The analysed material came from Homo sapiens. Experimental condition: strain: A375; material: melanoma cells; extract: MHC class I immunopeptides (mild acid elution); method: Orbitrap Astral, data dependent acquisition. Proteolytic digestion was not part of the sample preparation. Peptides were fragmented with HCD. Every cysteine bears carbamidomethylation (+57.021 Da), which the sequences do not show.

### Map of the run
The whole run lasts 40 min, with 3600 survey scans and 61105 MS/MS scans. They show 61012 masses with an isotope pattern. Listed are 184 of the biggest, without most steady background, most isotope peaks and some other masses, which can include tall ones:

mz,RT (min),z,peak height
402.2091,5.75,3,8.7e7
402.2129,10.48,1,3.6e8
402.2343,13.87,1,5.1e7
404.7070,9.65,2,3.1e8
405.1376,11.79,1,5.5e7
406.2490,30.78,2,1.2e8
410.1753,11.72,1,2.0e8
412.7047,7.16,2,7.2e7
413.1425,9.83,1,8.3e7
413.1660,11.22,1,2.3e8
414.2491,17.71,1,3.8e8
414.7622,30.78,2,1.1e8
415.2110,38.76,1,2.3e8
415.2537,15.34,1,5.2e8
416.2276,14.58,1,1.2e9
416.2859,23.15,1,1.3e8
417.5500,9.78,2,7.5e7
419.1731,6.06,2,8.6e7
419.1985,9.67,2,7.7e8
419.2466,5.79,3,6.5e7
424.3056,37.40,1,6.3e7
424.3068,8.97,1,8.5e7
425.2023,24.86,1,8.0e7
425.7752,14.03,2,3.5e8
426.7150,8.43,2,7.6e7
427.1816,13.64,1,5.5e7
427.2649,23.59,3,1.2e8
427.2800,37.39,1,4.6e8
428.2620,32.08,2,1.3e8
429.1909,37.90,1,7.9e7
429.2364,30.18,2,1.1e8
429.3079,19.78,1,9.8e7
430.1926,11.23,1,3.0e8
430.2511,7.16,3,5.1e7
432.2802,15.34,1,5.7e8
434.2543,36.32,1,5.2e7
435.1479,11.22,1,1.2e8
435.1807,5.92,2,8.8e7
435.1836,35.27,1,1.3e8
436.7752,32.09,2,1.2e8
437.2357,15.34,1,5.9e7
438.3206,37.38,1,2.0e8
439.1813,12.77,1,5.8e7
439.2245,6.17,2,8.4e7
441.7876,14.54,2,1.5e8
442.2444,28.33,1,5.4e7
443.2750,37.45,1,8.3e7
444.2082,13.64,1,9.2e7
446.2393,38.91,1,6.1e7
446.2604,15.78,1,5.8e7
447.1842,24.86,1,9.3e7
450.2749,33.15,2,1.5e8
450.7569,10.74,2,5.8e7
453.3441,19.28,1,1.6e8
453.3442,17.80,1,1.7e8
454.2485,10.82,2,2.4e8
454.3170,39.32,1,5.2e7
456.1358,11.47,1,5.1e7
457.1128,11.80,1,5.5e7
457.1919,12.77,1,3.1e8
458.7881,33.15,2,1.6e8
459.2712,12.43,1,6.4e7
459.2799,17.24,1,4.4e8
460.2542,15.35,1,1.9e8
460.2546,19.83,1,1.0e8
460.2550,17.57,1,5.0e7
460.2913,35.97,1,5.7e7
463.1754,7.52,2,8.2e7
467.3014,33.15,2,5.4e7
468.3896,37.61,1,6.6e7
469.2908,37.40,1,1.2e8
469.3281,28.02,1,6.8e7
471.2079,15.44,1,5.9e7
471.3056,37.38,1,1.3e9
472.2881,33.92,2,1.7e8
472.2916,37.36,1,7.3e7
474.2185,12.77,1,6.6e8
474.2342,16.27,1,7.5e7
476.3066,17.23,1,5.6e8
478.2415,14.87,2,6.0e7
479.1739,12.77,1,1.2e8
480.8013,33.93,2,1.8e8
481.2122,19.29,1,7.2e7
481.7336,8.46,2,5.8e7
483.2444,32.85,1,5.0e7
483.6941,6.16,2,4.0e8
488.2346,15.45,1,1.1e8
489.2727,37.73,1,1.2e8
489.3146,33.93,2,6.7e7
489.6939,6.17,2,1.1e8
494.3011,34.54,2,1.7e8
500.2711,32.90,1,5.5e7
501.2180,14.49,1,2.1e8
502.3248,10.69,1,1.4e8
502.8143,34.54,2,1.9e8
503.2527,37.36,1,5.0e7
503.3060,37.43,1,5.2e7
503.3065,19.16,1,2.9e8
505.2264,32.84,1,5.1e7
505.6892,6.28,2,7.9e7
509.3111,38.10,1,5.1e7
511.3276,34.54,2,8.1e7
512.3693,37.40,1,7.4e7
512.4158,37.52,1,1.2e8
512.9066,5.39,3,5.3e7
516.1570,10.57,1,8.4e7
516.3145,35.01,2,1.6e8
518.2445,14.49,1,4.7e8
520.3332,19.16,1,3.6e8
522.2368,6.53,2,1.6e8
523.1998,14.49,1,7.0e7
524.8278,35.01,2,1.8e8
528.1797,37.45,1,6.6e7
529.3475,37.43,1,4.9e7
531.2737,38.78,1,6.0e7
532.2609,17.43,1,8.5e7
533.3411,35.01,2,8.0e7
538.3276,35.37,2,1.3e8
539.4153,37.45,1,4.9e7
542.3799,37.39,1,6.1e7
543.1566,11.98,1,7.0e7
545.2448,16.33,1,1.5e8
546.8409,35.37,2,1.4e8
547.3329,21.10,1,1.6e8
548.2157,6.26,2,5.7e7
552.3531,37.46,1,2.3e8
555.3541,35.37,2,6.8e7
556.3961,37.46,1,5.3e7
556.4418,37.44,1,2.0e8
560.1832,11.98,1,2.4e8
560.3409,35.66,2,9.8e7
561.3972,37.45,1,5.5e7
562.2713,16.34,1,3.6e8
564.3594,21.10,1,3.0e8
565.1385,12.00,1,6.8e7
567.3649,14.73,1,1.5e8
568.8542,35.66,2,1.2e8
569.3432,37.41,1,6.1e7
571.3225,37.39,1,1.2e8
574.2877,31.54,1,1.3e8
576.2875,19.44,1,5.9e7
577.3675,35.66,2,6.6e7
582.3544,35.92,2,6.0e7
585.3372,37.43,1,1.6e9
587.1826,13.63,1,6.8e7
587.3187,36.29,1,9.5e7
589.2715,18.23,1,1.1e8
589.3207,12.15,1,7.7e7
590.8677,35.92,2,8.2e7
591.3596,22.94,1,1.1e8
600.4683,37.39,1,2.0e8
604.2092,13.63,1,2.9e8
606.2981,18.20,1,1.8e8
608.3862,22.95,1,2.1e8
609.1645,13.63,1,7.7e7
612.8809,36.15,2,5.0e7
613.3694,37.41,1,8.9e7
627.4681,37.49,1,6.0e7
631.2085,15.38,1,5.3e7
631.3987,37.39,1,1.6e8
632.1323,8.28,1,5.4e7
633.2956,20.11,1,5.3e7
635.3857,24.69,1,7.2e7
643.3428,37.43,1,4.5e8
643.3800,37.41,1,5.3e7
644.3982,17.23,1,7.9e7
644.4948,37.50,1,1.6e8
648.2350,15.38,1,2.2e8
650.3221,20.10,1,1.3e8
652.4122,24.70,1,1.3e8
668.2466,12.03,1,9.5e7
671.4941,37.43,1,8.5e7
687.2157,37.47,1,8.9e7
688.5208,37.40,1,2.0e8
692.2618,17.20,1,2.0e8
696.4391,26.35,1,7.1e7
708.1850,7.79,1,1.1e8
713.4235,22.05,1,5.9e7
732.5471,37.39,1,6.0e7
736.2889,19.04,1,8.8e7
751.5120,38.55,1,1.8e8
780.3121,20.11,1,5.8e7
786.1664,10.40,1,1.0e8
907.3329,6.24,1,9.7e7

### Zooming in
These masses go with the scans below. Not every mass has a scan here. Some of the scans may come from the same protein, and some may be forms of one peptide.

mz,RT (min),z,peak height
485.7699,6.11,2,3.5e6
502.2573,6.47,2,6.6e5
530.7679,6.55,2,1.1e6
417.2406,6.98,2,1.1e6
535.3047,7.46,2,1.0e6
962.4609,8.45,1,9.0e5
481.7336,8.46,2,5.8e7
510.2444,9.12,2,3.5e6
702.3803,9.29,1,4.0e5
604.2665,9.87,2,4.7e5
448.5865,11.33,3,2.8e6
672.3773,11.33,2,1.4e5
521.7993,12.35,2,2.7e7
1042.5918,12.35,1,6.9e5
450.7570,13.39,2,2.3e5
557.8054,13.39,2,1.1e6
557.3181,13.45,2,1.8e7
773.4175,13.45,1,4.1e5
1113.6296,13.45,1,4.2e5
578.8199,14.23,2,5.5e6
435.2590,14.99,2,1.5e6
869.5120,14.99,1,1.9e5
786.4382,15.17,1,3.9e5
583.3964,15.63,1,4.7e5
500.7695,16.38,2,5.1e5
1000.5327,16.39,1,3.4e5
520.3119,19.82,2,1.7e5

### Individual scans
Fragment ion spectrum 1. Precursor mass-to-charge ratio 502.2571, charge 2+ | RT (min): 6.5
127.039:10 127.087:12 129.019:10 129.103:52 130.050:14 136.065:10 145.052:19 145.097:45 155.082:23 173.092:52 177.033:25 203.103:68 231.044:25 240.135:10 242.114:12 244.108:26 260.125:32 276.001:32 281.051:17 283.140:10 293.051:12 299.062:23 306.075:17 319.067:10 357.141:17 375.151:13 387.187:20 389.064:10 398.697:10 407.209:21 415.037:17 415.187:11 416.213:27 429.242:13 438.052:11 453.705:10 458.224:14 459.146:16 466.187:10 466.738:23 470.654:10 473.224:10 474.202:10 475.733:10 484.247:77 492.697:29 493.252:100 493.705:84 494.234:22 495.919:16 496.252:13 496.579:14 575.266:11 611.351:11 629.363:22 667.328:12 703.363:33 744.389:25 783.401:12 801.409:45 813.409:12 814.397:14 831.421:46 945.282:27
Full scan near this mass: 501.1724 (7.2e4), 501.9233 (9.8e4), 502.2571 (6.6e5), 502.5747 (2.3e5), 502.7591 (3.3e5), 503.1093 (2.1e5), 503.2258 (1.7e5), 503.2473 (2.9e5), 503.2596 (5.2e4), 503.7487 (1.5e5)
Suggested sequence: ATQKTVDGPS
Assignment confidence: 99%
From: Glyceraldehyde-3-phosphate dehydrogenase (GAPDH, P04406) (or a close relative)
Peak identities: 203.10 y2, 260.13 y3, 375.15 y4, 575.27 y6, 703.36 y7, 831.42 y8, 416.21 y8 2+, 466.74 y9 2+, 173.09 b2, 429.24 b4, 629.36 b6, 744.39 b7, 801.41 b8, 242.11 y3-H2O, 357.14 y4-H2O, 813.41 y8-H2O, 814.40 y8-NH3, 407.21 y8-H2O 2+, 458.22 y9-NH3 2+, 155.08 b2-H2O, 283.14 b3-H2O, 611.35 b6-H2O, 783.40 b8-H2O, 145.10 a2, 493.25 p-H2O 2+

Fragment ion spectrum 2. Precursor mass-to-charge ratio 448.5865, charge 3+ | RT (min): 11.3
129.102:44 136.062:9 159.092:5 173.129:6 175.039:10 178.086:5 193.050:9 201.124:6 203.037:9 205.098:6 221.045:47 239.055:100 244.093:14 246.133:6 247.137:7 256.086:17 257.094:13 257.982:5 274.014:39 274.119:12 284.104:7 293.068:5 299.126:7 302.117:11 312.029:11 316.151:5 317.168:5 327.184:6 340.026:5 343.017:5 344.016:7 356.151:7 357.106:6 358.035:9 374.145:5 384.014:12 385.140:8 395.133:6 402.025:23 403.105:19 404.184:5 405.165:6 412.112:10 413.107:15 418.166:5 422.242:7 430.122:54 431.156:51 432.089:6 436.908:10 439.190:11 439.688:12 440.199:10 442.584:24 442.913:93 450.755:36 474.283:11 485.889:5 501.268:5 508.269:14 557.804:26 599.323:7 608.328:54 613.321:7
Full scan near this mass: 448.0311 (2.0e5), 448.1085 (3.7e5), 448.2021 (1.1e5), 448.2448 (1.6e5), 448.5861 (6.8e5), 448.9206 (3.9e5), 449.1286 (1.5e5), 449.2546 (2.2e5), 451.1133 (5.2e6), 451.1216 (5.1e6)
Suggested sequence: KTVDGPSGKLWR
Assignment confidence: 99%
From: Glyceraldehyde-3-phosphate dehydrogenase (GAPDH, P04406)
Peak identities: 474.28 y3, 422.24 y7 2+, 450.76 y8 2+, 508.27 y9 2+, 557.80 y10 2+, 608.33 y11 2+, 501.27 b5, 599.32 y11-H2O 2+, 442.58 p-H2O 3+, 442.91 p-NH3 3+, 316.15 int. TVD, 159.09 imm(W)

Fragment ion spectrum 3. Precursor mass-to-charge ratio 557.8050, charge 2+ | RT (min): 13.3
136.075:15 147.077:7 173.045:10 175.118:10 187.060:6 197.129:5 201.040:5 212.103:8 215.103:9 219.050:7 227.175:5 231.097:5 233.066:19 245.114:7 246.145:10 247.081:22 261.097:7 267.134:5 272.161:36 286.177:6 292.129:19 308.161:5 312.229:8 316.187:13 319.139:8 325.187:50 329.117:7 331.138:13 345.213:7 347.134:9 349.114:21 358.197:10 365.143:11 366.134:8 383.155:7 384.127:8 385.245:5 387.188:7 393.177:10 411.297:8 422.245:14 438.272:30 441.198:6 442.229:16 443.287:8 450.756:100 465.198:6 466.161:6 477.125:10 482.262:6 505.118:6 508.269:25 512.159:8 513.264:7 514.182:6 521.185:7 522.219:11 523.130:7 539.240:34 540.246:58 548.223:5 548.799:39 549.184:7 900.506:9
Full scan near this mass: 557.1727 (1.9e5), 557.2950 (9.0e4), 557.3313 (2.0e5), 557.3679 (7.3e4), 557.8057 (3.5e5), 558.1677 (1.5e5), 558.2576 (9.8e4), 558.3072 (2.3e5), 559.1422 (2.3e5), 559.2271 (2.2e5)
Against scan 2, the neutral mass is about 229.14 Da lighter. The peaks in common include that scan's y7 2+, y8 2+ and y9 2+.
Suggested sequence: VDGPSGKLWR
Assignment confidence: 90%
From: Glyceraldehyde-3-phosphate dehydrogenase (GAPDH, P04406)
Peak identities: 175.12 y1, 422.25 y7 2+, 900.51 y8, 450.76 y8 2+, 508.27 y9 2+, 215.10 b2, 548.80 p-H2O 2+

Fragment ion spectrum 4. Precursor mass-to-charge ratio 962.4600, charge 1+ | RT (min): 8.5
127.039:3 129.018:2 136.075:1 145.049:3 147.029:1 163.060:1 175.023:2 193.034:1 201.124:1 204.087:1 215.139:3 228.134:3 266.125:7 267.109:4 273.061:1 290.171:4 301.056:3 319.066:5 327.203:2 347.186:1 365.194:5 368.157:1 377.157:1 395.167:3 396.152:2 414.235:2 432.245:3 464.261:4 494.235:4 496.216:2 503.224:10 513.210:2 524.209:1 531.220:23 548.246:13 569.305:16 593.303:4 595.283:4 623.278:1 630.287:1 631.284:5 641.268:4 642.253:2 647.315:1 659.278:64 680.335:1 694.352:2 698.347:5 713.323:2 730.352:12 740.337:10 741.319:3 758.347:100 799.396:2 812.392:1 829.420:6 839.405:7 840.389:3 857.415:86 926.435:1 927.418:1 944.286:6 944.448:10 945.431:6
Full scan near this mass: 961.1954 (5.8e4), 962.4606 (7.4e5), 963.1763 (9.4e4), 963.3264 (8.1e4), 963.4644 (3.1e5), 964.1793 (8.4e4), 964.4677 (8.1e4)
Suggested sequence: YTEHQVVS
Assignment confidence: 99%
From: Glyceraldehyde-3-phosphate dehydrogenase (GAPDH, P04406)
Peak identities: 432.25 y4, 569.31 y5, 698.35 y6, 799.40 y7, 531.22 b4, 659.28 b5, 758.35 b6, 857.42 b7, 414.24 y4-H2O, 680.34 y6-H2O, 513.21 b4-H2O, 641.27 b5-H2O, 642.25 b5-NH3, 740.34 b6-H2O, 741.32 b6-NH3, 839.41 b7-H2O, 840.39 b7-NH3, 503.22 a4, 631.28 a5, 730.35 a6, 829.42 a7, 944.45 p-H2O, 945.43 p-NH3, 228.13 int. QV, 266.13 int. HQ, 267.11 int. EH, 327.20 int. QVV, 365.19 int. HQV, 368.16 int. TEH, 377.16 int. EHQ-H2O, 395.17 int. EHQ, 464.26 int. HQVV, 494.24 int. EHQV, 496.22 int. TEHQ, 136.08 imm(Y)

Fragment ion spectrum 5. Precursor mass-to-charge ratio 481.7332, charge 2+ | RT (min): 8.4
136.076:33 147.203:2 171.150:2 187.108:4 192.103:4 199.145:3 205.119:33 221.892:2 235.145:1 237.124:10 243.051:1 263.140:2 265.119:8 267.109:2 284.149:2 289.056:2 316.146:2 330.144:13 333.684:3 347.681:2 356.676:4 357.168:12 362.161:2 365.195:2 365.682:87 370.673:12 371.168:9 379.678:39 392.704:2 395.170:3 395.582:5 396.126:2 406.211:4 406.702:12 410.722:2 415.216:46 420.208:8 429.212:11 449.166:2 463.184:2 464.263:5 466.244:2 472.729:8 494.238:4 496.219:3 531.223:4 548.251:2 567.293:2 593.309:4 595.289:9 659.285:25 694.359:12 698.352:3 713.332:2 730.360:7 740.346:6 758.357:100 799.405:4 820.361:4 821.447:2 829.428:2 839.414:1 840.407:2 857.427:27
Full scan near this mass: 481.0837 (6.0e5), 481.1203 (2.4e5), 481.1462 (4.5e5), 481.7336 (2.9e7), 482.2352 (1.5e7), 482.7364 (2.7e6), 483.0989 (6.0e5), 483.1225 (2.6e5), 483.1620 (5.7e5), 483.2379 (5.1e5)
Same neutral mass as scan 4, at another charge and at about the same time. Recurring here: scan 4's b4, b5, b6, b7, y6 and y7.
Suggested sequence: YTEHQVVS
Assignment confidence: 99%
From: Glyceraldehyde-3-phosphate dehydrogenase (GAPDH, P04406)
Peak identities: 205.12 y2, 698.35 y6, 799.41 y7, 265.12 b2, 531.22 b4, 659.29 b5, 330.14 b5 2+, 758.36 b6, 379.68 b6 2+, 857.43 b7, 429.21 b7 2+, 187.11 y2-H2O, 415.22 y4-NH3, 740.35 b6-H2O, 370.67 b6-H2O 2+, 371.17 b6-NH3 2+, 839.41 b7-H2O, 840.41 b7-NH3, 420.21 b7-H2O 2+, 237.12 a2, 730.36 a6, 829.43 a7, 472.73 p-H2O 2+, 171.15 int. VV-CO, 199.15 int. VV, 267.11 int. EH, 365.20 int. HQV, 395.17 int. EHQ, 464.26 int. HQVV, 494.24 int. EHQV, 496.22 int. TEHQ, 136.08 imm(Y)

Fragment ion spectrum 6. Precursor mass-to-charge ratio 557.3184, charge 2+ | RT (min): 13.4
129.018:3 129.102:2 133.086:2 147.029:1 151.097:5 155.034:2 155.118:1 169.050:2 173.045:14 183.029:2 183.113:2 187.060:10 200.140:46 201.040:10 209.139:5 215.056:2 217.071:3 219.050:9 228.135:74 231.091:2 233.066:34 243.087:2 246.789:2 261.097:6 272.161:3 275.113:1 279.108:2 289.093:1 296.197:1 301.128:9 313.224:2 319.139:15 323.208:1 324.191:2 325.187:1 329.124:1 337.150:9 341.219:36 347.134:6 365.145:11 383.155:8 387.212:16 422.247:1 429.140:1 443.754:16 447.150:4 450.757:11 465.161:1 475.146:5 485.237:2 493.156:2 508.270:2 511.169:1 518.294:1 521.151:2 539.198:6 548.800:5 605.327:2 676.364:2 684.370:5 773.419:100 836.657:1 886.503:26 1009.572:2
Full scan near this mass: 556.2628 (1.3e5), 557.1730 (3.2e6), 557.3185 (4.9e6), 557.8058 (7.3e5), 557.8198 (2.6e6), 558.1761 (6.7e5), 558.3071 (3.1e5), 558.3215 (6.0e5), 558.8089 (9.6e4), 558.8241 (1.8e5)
Suggested sequence: NIIPASTGAAKA
Assignment confidence: 90%
From: Glyceraldehyde-3-phosphate dehydrogenase (GAPDH, P04406) (or a close relative)
Peak identities: 518.29 y6, 605.33 y7, 676.36 y8, 773.42 y9, 387.21 y9 2+, 886.50 y10, 443.75 y10 2+, 228.14 b2, 341.22 b3, 272.16 y3-NH3, 323.21 b3-H2O, 324.19 b3-NH3, 200.14 a2, 313.22 a3, 548.80 p-NH3 2+, 485.24 int. PASTGA

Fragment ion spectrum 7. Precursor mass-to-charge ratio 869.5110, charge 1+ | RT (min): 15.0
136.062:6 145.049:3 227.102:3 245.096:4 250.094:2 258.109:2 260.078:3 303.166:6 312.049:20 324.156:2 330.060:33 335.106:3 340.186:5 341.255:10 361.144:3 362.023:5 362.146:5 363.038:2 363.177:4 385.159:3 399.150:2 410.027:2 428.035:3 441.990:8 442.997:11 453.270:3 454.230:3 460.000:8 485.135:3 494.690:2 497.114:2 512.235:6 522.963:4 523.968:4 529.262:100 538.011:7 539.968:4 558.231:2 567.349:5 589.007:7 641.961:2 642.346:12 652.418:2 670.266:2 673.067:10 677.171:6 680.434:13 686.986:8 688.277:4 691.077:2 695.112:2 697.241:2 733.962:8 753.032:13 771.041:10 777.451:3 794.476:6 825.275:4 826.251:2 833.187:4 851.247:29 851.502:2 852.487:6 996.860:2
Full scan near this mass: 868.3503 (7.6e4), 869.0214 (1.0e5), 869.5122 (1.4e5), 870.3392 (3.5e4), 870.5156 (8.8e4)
Suggested sequence: KVIPELNG
Assignment confidence: 98%
From: Glyceraldehyde-3-phosphate dehydrogenase (GAPDH, P04406)
Peak identities: 303.17 y3, 529.26 y5, 642.35 y6, 341.26 b3, 567.35 b5, 680.43 b6, 794.48 b7, 512.24 y5-NH3, 777.45 b7-NH3, 851.50 p-H2O, 852.49 p-NH3, 340.19 int. IPE, 453.27 int. IPEL, 454.23 int. PELN

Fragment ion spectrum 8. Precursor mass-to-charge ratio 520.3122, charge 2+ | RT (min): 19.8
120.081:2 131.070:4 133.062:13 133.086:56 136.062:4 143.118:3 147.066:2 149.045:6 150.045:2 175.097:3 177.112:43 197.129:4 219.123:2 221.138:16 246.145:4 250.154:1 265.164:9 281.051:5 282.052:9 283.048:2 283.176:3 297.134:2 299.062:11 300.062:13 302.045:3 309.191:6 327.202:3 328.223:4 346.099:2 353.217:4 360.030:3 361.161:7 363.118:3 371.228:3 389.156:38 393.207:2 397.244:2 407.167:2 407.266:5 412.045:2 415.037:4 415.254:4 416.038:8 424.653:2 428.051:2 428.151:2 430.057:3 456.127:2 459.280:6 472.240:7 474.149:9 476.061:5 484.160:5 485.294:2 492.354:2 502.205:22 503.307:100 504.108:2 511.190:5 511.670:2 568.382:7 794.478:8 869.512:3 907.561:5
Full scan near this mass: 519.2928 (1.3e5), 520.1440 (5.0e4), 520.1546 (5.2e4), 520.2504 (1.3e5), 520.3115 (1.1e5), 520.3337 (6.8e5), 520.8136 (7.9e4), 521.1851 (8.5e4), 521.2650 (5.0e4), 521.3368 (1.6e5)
Suggested sequence: AVGKVIPELN
Assignment confidence: 90%
From: Glyceraldehyde-3-phosphate dehydrogenase (GAPDH, P04406)
Peak identities: 133.06 y1, 246.15 y2, 472.24 y4, 869.51 y8, 568.38 b6, 794.48 b8, 907.56 b9, 143.12 a2

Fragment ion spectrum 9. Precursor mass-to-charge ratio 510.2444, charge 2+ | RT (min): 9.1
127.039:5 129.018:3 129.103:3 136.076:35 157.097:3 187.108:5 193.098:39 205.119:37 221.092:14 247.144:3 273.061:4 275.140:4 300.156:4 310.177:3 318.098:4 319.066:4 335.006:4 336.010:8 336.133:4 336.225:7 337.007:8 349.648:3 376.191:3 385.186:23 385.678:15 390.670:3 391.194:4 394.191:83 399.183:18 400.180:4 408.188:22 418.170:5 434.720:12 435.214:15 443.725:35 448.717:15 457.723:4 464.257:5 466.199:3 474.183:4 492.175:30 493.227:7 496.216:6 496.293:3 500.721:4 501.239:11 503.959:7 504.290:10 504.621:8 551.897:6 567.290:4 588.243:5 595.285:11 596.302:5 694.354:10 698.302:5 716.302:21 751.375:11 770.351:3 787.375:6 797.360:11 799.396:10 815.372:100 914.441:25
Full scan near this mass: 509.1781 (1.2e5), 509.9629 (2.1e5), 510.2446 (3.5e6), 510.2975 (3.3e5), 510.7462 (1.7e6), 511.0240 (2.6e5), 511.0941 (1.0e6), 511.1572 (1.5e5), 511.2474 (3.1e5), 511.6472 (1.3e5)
Against scan 4, this peptide measures about 57.02 Da heavier. The peaks in common include that scan's y7. Shifted by that mass: that scan's b4 to 588.24 (b5 here), b5 to 716.30 (b6 here), b6 to 815.37 (b7 here), b7 to 914.44 (b8 here).
Suggested sequence: GYTEHQVVS
Assignment confidence: 98%
From: Glyceraldehyde-3-phosphate dehydrogenase (GAPDH, P04406)
Peak identities: 205.12 y2, 799.40 y7, 221.09 b2, 588.24 b5, 716.30 b6, 815.37 b7, 408.19 b7 2+, 914.44 b8, 457.72 b8 2+, 187.11 y2-H2O, 391.19 y7-H2O 2+, 349.65 b6-H2O 2+, 797.36 b7-H2O, 399.18 b7-H2O 2+, 448.72 b8-H2O 2+, 193.10 a2, 787.38 a7, 501.24 p-H2O 2+, 464.26 int. HQVV, 496.22 int. TEHQ, 136.08 imm(Y)

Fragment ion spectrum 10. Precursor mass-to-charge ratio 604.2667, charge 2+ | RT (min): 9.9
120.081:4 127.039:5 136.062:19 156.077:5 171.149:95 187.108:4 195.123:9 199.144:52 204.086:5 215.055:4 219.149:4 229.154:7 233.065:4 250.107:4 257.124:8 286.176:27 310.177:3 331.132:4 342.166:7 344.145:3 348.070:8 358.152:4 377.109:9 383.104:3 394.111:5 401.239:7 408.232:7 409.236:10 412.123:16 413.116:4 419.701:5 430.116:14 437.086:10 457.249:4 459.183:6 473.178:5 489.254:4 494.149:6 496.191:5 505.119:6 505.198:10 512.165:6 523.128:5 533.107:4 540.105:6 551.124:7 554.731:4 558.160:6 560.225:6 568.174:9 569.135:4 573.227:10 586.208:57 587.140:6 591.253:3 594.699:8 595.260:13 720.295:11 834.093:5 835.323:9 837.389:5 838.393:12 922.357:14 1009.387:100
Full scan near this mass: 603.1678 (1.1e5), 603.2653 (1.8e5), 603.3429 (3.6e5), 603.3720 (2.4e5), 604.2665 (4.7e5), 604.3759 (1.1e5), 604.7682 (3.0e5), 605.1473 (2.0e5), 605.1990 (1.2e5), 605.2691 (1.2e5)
Suggested sequence: VVSSDFNSDTH
Assignment confidence: 99%
From: Glyceraldehyde-3-phosphate dehydrogenase (GAPDH, P04406)
Peak identities: 156.08 y1, 257.12 y2, 459.18 y4, 573.23 y5, 720.30 y6, 835.32 y7, 922.36 y8, 1009.39 y9, 505.20 y9 2+, 554.73 y10 2+, 199.14 b2, 286.18 b3, 496.19 y9-H2O 2+, 171.15 a2, 595.26 p-H2O 2+, 187.11 int. VS, 120.08 imm(F)

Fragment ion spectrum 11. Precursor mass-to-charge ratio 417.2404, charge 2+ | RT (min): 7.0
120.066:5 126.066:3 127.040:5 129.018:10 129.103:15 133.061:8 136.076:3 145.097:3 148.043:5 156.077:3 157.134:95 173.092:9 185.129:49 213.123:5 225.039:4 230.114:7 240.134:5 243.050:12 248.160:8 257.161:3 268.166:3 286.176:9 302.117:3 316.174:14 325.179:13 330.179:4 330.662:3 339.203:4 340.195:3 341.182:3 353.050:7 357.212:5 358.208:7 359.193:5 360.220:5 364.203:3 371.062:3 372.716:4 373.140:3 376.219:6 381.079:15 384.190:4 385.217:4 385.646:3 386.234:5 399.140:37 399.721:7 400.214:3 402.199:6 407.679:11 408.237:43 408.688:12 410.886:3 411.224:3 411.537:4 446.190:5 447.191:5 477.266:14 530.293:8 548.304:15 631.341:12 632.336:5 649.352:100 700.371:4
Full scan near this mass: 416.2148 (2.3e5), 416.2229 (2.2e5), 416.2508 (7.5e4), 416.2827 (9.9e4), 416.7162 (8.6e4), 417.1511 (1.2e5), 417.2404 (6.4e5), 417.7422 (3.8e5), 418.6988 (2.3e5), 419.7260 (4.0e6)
Suggested sequence: AITATQKT
Assignment confidence: 99%
From: Glyceraldehyde-3-phosphate dehydrogenase (GAPDH, P04406)
Peak identities: 120.07 y1, 248.16 y2, 376.22 y3, 477.27 y4, 548.30 y5, 649.35 y6, 325.18 y6 2+, 185.13 b2, 286.18 b3, 357.21 b4, 358.21 y3-H2O, 359.19 y3-NH3, 530.29 y5-H2O, 631.34 y6-H2O, 316.17 y6-H2O 2+, 372.72 y7-H2O 2+, 268.17 b3-H2O, 339.20 b4-H2O, 157.13 a2, 408.24 p-H2O 2+, 145.10 int. TA-CO, 173.09 int. TA, 230.11 int. TQ, 257.16 int. QK, 402.20 int. TATQ, 632.34 y6-H2O iso1

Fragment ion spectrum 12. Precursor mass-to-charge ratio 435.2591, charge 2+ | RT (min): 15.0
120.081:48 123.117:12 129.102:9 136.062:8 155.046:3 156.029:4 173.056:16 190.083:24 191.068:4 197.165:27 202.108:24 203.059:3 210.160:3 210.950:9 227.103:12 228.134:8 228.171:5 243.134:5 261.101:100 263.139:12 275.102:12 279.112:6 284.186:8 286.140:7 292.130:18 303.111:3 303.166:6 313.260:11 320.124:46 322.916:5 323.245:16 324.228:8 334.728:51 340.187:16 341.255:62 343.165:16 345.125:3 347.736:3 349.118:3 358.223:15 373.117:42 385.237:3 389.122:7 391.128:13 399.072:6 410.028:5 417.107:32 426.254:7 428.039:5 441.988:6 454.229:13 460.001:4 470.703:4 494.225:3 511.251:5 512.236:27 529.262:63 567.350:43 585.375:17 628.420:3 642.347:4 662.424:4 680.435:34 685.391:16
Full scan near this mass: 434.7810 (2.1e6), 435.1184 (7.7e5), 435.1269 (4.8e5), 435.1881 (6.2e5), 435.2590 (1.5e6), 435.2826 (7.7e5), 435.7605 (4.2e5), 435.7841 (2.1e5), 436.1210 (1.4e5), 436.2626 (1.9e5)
The same neutral mass as scan 7, at another charge and at about the same time. The peaks in common include scan 7's b3, b5, b6, y3, y5 and y6.
Suggested sequence: KVIPELNG
Assignment confidence: 98%
From: Glyceraldehyde-3-phosphate dehydrogenase (GAPDH, P04406)
Peak identities: 190.08 y2, 303.17 y3, 529.26 y5, 642.35 y6, 228.17 b2, 341.26 b3, 567.35 b5, 680.44 b6, 173.06 y2-NH3, 286.14 y3-NH3, 511.25 y5-H2O, 512.24 y5-NH3, 210.16 b2-H2O, 323.25 b3-H2O, 324.23 b3-NH3, 662.42 b6-H2O, 313.26 a3, 426.25 p-H2O 2+, 340.19 int. IPE, 454.23 int. PELN

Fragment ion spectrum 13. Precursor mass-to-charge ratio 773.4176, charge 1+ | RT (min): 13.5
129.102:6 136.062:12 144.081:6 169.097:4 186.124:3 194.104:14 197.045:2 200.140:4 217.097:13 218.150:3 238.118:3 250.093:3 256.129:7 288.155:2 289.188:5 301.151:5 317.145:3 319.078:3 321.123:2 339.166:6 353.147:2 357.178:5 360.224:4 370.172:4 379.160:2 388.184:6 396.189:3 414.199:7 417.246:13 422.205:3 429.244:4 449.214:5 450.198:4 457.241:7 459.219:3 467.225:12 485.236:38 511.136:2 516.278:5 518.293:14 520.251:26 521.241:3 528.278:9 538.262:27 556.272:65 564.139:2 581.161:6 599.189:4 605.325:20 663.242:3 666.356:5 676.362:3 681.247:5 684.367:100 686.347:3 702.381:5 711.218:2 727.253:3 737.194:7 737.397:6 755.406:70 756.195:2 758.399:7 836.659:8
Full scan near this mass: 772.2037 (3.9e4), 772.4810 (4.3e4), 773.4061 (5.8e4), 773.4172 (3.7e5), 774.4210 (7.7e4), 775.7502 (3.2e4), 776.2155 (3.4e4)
Relative to scan 6, this peptide measures about 340.21 Da lighter. The peaks in common include that scan's y6, y7 and y8.
Suggested sequence: PASTGAAKA
Assignment confidence: 99%
From: Glyceraldehyde-3-phosphate dehydrogenase (GAPDH, P04406) (or a close relative)
Peak identities: 218.15 y2, 289.19 y3, 360.22 y4, 417.25 y5, 518.29 y6, 605.33 y7, 676.36 y8, 169.10 b2, 256.13 b3, 357.18 b4, 414.20 b5, 485.24 b6, 556.27 b7, 684.37 b8, 200.14 y2-H2O, 339.17 b4-H2O, 396.19 b5-H2O, 467.23 b6-H2O, 538.26 b7-H2O, 666.36 b8-H2O, 457.24 a6, 528.28 a7, 755.41 p-H2O, 301.15 int. TGAA, 317.15 int. ASTG

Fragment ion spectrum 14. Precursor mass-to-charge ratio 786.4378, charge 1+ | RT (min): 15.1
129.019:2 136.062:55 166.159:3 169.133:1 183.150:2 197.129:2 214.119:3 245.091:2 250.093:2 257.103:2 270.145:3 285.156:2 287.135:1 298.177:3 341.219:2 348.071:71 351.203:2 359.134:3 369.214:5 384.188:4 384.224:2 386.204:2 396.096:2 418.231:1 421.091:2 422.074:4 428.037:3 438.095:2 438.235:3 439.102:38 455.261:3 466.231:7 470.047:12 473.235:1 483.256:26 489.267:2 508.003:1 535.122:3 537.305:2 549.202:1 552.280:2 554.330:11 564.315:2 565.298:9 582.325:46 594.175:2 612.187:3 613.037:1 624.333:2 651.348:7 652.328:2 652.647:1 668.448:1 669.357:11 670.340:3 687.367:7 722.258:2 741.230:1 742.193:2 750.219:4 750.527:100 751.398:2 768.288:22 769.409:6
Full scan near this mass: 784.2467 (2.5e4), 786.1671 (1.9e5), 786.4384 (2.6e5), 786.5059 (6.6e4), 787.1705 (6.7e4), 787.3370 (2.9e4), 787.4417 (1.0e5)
Suggested sequence: VPTANVSV
Assignment confidence: 99%
From: Glyceraldehyde-3-phosphate dehydrogenase (GAPDH, P04406)
Peak identities: 418.23 y4, 489.27 y5, 687.37 y7, 197.13 b2, 298.18 b3, 369.21 b4, 483.26 b5, 582.33 b6, 669.36 b7, 670.34 y7-NH3, 351.20 b4-H2O, 466.23 b5-NH3, 564.32 b6-H2O, 565.30 b6-NH3, 651.35 b7-H2O, 652.33 b7-NH3, 169.13 a2, 341.22 a4, 455.26 a5, 554.33 a6, 769.41 p-NH3, 270.15 int. PTA, 285.16 int. ANV, 287.14 int. TAN, 384.19 int. PTAN, 386.20 int. TANV

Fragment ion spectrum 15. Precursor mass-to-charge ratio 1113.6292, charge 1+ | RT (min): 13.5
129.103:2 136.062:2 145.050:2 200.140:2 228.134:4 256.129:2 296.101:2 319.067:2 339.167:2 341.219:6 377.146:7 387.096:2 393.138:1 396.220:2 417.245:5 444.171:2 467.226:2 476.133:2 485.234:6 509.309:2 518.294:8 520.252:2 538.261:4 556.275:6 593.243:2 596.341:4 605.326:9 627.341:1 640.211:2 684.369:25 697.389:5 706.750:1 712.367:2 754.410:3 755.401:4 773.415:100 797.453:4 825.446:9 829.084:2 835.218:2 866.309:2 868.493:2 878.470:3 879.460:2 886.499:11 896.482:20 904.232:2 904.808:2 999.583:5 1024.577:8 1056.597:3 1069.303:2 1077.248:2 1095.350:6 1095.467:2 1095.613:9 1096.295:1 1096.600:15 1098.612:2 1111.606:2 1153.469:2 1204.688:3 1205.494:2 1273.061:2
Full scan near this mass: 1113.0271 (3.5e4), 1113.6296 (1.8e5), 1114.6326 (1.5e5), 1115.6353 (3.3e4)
The same neutral mass as scan 6, in a different charge state and at about the same time. The peaks in common include that scan's b2, b3, y6, y7, y9 and y10.
Suggested sequence: NIIPASTGAAKA
Assignment confidence: 99%
From: Glyceraldehyde-3-phosphate dehydrogenase (GAPDH, P04406) (or a close relative)
Peak identities: 417.25 y5, 518.29 y6, 605.33 y7, 773.42 y9, 886.50 y10, 999.58 y11, 228.13 b2, 341.22 b3, 509.31 b5, 596.34 b6, 697.39 b7, 754.41 b8, 825.45 b9, 896.48 b10, 1024.58 b11, 755.40 y9-H2O, 868.49 y10-H2O, 878.47 b10-H2O, 879.46 b10-NH3, 200.14 a2, 797.45 a9, 1095.61 p-H2O, 1096.60 p-NH3, 256.13 int. PAS, 485.23 int. PASTGA

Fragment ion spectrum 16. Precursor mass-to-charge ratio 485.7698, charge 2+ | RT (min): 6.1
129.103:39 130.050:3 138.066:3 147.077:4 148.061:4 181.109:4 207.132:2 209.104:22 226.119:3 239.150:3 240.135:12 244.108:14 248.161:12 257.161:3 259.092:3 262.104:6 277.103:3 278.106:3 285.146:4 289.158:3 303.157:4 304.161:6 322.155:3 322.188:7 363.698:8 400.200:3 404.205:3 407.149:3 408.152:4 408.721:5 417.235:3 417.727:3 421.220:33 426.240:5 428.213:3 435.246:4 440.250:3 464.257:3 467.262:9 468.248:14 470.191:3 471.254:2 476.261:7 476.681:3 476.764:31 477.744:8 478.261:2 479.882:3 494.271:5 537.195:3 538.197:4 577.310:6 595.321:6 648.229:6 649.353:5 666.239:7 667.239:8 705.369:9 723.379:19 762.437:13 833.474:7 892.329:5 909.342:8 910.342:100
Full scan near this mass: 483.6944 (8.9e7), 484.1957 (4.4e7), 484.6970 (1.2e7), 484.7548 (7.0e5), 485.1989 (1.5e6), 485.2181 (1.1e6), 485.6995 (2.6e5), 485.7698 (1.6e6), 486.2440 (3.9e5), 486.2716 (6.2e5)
Relative to scan 11, the neutral mass is about 137.06 Da heavier. Shared peaks include that scan's y2 and y6. Shifted by that mass: that scan's b2 to 322.19 (b3 here), b4 to 494.27 (b5 here).
Suggested sequence: HAITATQKT
Assignment confidence: 99%
From: Glyceraldehyde-3-phosphate dehydrogenase (GAPDH, P04406)
Peak identities: 248.16 y2, 649.35 y6, 762.44 y7, 833.47 y8, 209.10 b2, 322.19 b3, 494.27 b5, 595.32 b6, 723.38 b7, 426.24 b8 2+, 476.26 b5-H2O, 577.31 b6-H2O, 289.16 b6-H2O 2+, 705.37 b7-H2O, 417.73 b8-NH3 2+, 181.11 a2, 476.76 p-H2O 2+

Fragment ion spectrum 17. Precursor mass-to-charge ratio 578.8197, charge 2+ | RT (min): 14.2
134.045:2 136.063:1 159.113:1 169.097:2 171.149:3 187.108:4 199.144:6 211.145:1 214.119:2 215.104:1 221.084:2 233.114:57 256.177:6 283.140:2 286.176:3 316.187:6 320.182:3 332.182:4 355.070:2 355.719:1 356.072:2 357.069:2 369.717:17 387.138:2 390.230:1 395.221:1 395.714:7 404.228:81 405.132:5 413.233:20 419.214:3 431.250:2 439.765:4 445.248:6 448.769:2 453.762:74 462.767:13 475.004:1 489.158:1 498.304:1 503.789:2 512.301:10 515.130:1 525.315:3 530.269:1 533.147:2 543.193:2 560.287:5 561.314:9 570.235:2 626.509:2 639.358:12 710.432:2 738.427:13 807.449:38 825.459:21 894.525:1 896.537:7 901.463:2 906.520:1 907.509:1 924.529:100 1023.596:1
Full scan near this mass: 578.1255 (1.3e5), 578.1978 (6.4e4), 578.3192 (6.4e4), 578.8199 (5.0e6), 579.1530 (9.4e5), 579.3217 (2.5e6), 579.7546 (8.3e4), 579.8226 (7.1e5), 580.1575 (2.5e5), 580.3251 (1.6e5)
Suggested sequence: RVPTANVSVVD
Assignment confidence: 99%
From: Glyceraldehyde-3-phosphate dehydrogenase (GAPDH, P04406)
Peak identities: 134.05 y1, 233.11 y2, 332.18 y3, 419.21 y4, 901.46 y9, 256.18 b2, 525.32 b5, 639.36 b6, 320.18 b6 2+, 738.43 b7, 369.72 b7 2+, 825.46 b8, 413.23 b8 2+, 924.53 b9, 462.77 b9 2+, 1023.60 b10, 512.30 b10 2+, 215.10 y2-H2O, 807.45 b8-H2O, 404.23 b8-H2O 2+, 906.52 b9-H2O, 907.51 b9-NH3, 453.76 b9-H2O 2+, 503.79 b10-NH3 2+, 710.43 a7, 896.54 a9, 159.11 int. VS-CO, 169.10 int. VS-H2O, 171.15 int. VV-CO, 187.11 int. VS, 199.14 int. VV, 214.12 int. NV, 286.18 int. VSV

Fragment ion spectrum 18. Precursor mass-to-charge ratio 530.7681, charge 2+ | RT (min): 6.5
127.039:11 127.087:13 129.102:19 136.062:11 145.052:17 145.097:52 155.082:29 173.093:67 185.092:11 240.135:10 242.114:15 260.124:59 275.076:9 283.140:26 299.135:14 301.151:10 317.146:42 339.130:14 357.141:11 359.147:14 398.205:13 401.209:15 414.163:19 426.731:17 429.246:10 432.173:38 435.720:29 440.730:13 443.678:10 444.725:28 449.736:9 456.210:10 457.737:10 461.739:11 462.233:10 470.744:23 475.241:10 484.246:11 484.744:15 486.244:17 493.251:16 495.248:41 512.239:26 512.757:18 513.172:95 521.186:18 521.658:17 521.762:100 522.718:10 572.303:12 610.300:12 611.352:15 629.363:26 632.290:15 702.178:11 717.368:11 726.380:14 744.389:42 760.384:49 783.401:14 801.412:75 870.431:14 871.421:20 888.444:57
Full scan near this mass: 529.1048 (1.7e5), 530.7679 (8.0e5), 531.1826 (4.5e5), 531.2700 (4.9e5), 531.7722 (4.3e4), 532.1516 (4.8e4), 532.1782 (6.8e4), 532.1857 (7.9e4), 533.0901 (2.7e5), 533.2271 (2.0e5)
Against scan 1, this peptide measures about 57.02 Da heavier. Recurring here: that scan's b2, b4, b6, b7 and b8. Moved by the same mass: scan 1's y2 to 260.12 (y3 here), y3 to 317.15 (y4 here), y4 to 432.17 (y5 here), y6 to 632.29 (y7 here), y7 to 760.38 (y8 here).
Suggested sequence: ATQKTVDGPSG
Assignment confidence: 99%
From: Glyceraldehyde-3-phosphate dehydrogenase (GAPDH, P04406)
Peak identities: 260.12 y3, 317.15 y4, 432.17 y5, 632.29 y7, 760.38 y8, 888.44 y9, 444.73 y9 2+, 495.25 y10 2+, 173.09 b2, 301.15 b3, 429.25 b4, 629.36 b6, 744.39 b7, 801.41 b8, 401.21 b8 2+, 449.74 b9 2+, 493.25 b10 2+, 242.11 y3-H2O, 299.14 y4-H2O, 414.16 y5-H2O, 870.43 y9-H2O, 871.42 y9-NH3, 435.72 y9-H2O 2+, 486.24 y10-H2O 2+, 155.08 b2-H2O, 283.14 b3-H2O, 611.35 b6-H2O, 726.38 b7-H2O, 783.40 b8-H2O, 440.73 b9-H2O 2+, 484.25 b10-H2O 2+, 145.10 a2, 521.76 p-H2O 2+, 185.09 int. PS, 357.14 int. DGPS

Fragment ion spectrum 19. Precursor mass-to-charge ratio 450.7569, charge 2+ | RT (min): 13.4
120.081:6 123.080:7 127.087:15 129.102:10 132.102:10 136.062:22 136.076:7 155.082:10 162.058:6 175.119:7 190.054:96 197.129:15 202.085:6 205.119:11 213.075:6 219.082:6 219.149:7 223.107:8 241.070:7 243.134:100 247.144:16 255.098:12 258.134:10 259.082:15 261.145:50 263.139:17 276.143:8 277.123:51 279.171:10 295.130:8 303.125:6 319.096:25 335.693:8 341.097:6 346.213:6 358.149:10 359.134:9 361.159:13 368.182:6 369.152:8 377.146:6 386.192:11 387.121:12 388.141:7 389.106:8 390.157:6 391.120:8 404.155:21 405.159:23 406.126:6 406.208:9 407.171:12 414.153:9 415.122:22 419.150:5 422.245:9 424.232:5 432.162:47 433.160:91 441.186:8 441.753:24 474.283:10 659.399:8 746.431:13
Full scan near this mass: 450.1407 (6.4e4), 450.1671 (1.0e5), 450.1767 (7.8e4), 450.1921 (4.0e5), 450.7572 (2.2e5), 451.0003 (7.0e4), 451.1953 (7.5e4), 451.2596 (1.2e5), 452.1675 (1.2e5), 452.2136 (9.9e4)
Suggested sequence: GPSGKLWR
Assignment confidence: 90%
From: Glyceraldehyde-3-phosphate dehydrogenase (GAPDH, P04406)
Peak identities: 175.12 y1, 474.28 y3, 659.40 y5, 746.43 y6, 422.25 y7 2+, 155.08 b2, 127.09 a2, 441.75 p-H2O 2+

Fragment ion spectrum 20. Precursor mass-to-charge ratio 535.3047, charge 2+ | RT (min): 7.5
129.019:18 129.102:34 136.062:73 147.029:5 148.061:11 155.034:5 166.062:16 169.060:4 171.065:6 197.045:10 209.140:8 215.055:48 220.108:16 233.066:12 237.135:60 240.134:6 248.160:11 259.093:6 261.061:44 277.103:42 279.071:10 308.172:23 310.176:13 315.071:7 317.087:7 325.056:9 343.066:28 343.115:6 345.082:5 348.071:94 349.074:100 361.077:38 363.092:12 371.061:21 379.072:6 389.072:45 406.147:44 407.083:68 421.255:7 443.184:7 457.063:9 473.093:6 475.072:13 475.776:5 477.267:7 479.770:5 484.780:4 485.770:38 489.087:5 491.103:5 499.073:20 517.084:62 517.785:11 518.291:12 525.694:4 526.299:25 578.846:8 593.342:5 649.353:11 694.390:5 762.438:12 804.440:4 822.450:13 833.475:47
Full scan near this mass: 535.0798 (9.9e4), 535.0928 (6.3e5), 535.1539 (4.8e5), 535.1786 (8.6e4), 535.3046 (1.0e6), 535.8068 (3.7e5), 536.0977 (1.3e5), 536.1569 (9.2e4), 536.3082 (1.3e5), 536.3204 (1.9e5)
Relative to scan 16, this peptide measures about 99.07 Da heavier. The peaks in common include that scan's y2, y6, y7 and y8. Moved by the same mass: scan 16's b2 to 308.17 (b3 here), b3 to 421.26 (b4 here), b5 to 593.34 (b6 here), b6 to 694.39 (b7 here), b7 to 822.45 (b8 here).
Suggested sequence: VHAITATQKT
Assignment confidence: 99%
From: Glyceraldehyde-3-phosphate dehydrogenase (GAPDH, P04406)
Peak identities: 248.16 y2, 477.27 y4, 649.35 y6, 762.44 y7, 833.48 y8, 485.77 y9 2+, 237.14 b2, 308.17 b3, 421.26 b4, 593.34 b6, 694.39 b7, 822.45 b8, 475.78 b9 2+, 804.44 b8-H2O, 209.14 a2, 526.30 p-H2O 2+

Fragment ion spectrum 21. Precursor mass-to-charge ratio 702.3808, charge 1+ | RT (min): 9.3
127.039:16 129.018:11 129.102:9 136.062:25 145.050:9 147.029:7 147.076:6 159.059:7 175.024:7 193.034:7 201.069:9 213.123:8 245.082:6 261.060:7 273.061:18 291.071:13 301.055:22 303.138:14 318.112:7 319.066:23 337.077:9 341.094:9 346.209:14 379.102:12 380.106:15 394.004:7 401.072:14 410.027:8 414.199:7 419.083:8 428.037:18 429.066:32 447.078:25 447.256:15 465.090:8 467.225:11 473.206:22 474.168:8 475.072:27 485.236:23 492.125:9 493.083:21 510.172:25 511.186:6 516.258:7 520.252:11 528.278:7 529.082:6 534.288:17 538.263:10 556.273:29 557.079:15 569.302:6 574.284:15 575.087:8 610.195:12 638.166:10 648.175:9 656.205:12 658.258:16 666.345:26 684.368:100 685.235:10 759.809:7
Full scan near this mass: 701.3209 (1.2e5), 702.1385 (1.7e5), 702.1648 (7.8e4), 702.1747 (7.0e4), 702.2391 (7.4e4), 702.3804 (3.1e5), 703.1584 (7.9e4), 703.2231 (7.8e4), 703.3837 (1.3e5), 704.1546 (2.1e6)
Against scan 13, this peptide measures about 71.04 Da lighter. Shared peaks include scan 13's b5, b6 and b7. Moved by the same mass: that scan's y5 to 346.21 (y4 here), y6 to 447.26 (y5 here), y7 to 534.29 (y6 here).
Suggested sequence: PASTGAAK
Assignment confidence: 99%
From: Glyceraldehyde-3-phosphate dehydrogenase (GAPDH, P04406) (or a close relative)
Peak identities: 346.21 y4, 447.26 y5, 534.29 y6, 414.20 b5, 485.24 b6, 556.27 b7, 129.10 y1-H2O, 467.23 b6-H2O, 538.26 b7-H2O, 528.28 a7, 684.37 p-H2O

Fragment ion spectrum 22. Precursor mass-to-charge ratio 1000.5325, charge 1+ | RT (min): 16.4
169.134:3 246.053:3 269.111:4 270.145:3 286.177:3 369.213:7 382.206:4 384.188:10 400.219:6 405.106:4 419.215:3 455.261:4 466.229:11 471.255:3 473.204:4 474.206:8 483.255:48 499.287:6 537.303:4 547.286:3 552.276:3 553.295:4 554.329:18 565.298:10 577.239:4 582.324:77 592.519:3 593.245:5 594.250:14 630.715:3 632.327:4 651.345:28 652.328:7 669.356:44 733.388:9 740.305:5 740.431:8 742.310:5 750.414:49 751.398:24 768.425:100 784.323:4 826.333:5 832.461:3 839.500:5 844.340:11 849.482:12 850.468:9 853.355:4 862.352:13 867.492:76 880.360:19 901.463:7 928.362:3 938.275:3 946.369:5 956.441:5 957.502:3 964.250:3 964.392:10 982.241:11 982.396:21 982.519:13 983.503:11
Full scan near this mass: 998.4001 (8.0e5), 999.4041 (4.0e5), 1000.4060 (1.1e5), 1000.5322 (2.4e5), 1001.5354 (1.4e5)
Relative to scan 17, the neutral mass is about 156.10 Da lighter. Recurring here: scan 17's y4 and y9. Moved by the same mass: scan 17's b5 to 369.21 (b4 here), b6 to 483.26 (b5 here), b7 to 582.32 (b6 here), b8 to 669.36 (b7 here), b9 to 768.43 (b8 here).
Suggested sequence: VPTANVSVVD
Assignment confidence: 99%
From: Glyceraldehyde-3-phosphate dehydrogenase (GAPDH, P04406)
Peak identities: 419.22 y4, 632.33 y6, 901.46 y9, 369.21 b4, 483.26 b5, 582.32 b6, 669.36 b7, 768.43 b8, 867.49 b9, 466.23 b5-NH3, 565.30 b6-NH3, 651.35 b7-H2O, 652.33 b7-NH3, 750.41 b8-H2O, 751.40 b8-NH3, 849.48 b9-H2O, 850.47 b9-NH3, 169.13 a2, 455.26 a5, 554.33 a6, 740.43 a8, 839.50 a9, 982.52 p-H2O, 983.50 p-NH3, 270.15 int. PTA, 286.18 int. VSV, 384.19 int. PTAN, 400.22 int. NVSV

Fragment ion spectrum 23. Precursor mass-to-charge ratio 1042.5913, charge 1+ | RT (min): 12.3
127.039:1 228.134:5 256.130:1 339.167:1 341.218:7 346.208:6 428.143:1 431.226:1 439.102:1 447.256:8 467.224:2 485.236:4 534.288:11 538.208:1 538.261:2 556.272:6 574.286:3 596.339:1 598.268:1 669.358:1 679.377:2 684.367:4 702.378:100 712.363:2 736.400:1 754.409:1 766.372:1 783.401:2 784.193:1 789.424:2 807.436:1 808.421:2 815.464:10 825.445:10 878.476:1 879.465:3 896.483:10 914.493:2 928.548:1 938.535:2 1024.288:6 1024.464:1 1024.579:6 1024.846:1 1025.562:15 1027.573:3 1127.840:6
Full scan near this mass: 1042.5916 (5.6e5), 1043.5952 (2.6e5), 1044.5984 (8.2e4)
Against scan 15, the neutral mass is about 71.04 Da lighter. Recurring here: scan 15's b2, b3, b6, b8, b9 and b10. Moved by the same mass: scan 15's y5 to 346.21 (y4 here), y6 to 447.26 (y5 here), y7 to 534.29 (y6 here), y9 to 702.38 (y8 here), y10 to 815.46 (y9 here).
Suggested sequence: NIIPASTGAAK
Assignment confidence: 99%
From: Glyceraldehyde-3-phosphate dehydrogenase (GAPDH, P04406) (or a close relative)
Peak identities: 346.21 y4, 447.26 y5, 534.29 y6, 702.38 y8, 815.46 y9, 928.55 y10, 228.13 b2, 341.22 b3, 596.34 b6, 754.41 b8, 825.45 b9, 896.48 b10, 684.37 y8-H2O, 679.38 b7-H2O, 736.40 b8-H2O, 807.44 b9-H2O, 808.42 b9-NH3, 878.48 b10-H2O, 879.47 b10-NH3, 1024.58 p-H2O, 1025.56 p-NH3, 256.13 int. PAS, 485.24 int. PASTGA

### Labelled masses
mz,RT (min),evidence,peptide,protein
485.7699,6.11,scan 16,HAITATQKT,GAPDH
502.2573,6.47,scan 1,ATQKTVDGPS,GAPDH (or a close relative)
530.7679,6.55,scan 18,ATQKTVDGPSG,GAPDH
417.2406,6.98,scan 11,AITATQKT,GAPDH
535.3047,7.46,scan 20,VHAITATQKT,GAPDH
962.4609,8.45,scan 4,YTEHQVVS,GAPDH
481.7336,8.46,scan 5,YTEHQVVS,GAPDH
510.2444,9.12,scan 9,GYTEHQVVS,GAPDH
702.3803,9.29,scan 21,PASTGAAK,GAPDH (or a close relative)
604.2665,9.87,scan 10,VVSSDFNSDTH,GAPDH
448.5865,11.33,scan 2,KTVDGPSGKLWR,GAPDH
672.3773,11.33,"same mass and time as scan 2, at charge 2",KTVDGPSGKLWR,GAPDH
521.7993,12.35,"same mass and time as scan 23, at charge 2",NIIPASTGAAK,GAPDH (or a close relative)
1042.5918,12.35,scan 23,NIIPASTGAAK,GAPDH (or a close relative)
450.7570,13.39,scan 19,GPSGKLWR,GAPDH
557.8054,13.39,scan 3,VDGPSGKLWR,GAPDH
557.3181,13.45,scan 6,NIIPASTGAAKA,GAPDH (or a close relative)
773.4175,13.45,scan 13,PASTGAAKA,GAPDH (or a close relative)
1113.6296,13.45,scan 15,NIIPASTGAAKA,GAPDH (or a close relative)
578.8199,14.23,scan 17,RVPTANVSVVD,GAPDH
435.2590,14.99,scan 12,KVIPELNG,GAPDH
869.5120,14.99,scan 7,KVIPELNG,GAPDH
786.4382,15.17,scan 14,VPTANVSV,GAPDH
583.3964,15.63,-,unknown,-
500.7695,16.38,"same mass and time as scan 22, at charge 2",VPTANVSVVD,GAPDH
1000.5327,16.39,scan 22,VPTANVSVVD,GAPDH
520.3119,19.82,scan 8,AVGKVIPELN,GAPDH

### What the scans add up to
- Scans 1, 2, 3, 4, 5, 6, 7, 8, 9, 10, 11, 12, 13, 14, 15, 16, 17, 18, 19, 20, 21, 22 and 23: 20 peptides of Glyceraldehyde-3-phosphate dehydrogenase (GAPDH, P04406). These scans cover residues 178-197, 205-226, 234-244 and 275-291 of its 335 residues. 5 of the peptides could also come from a close relative.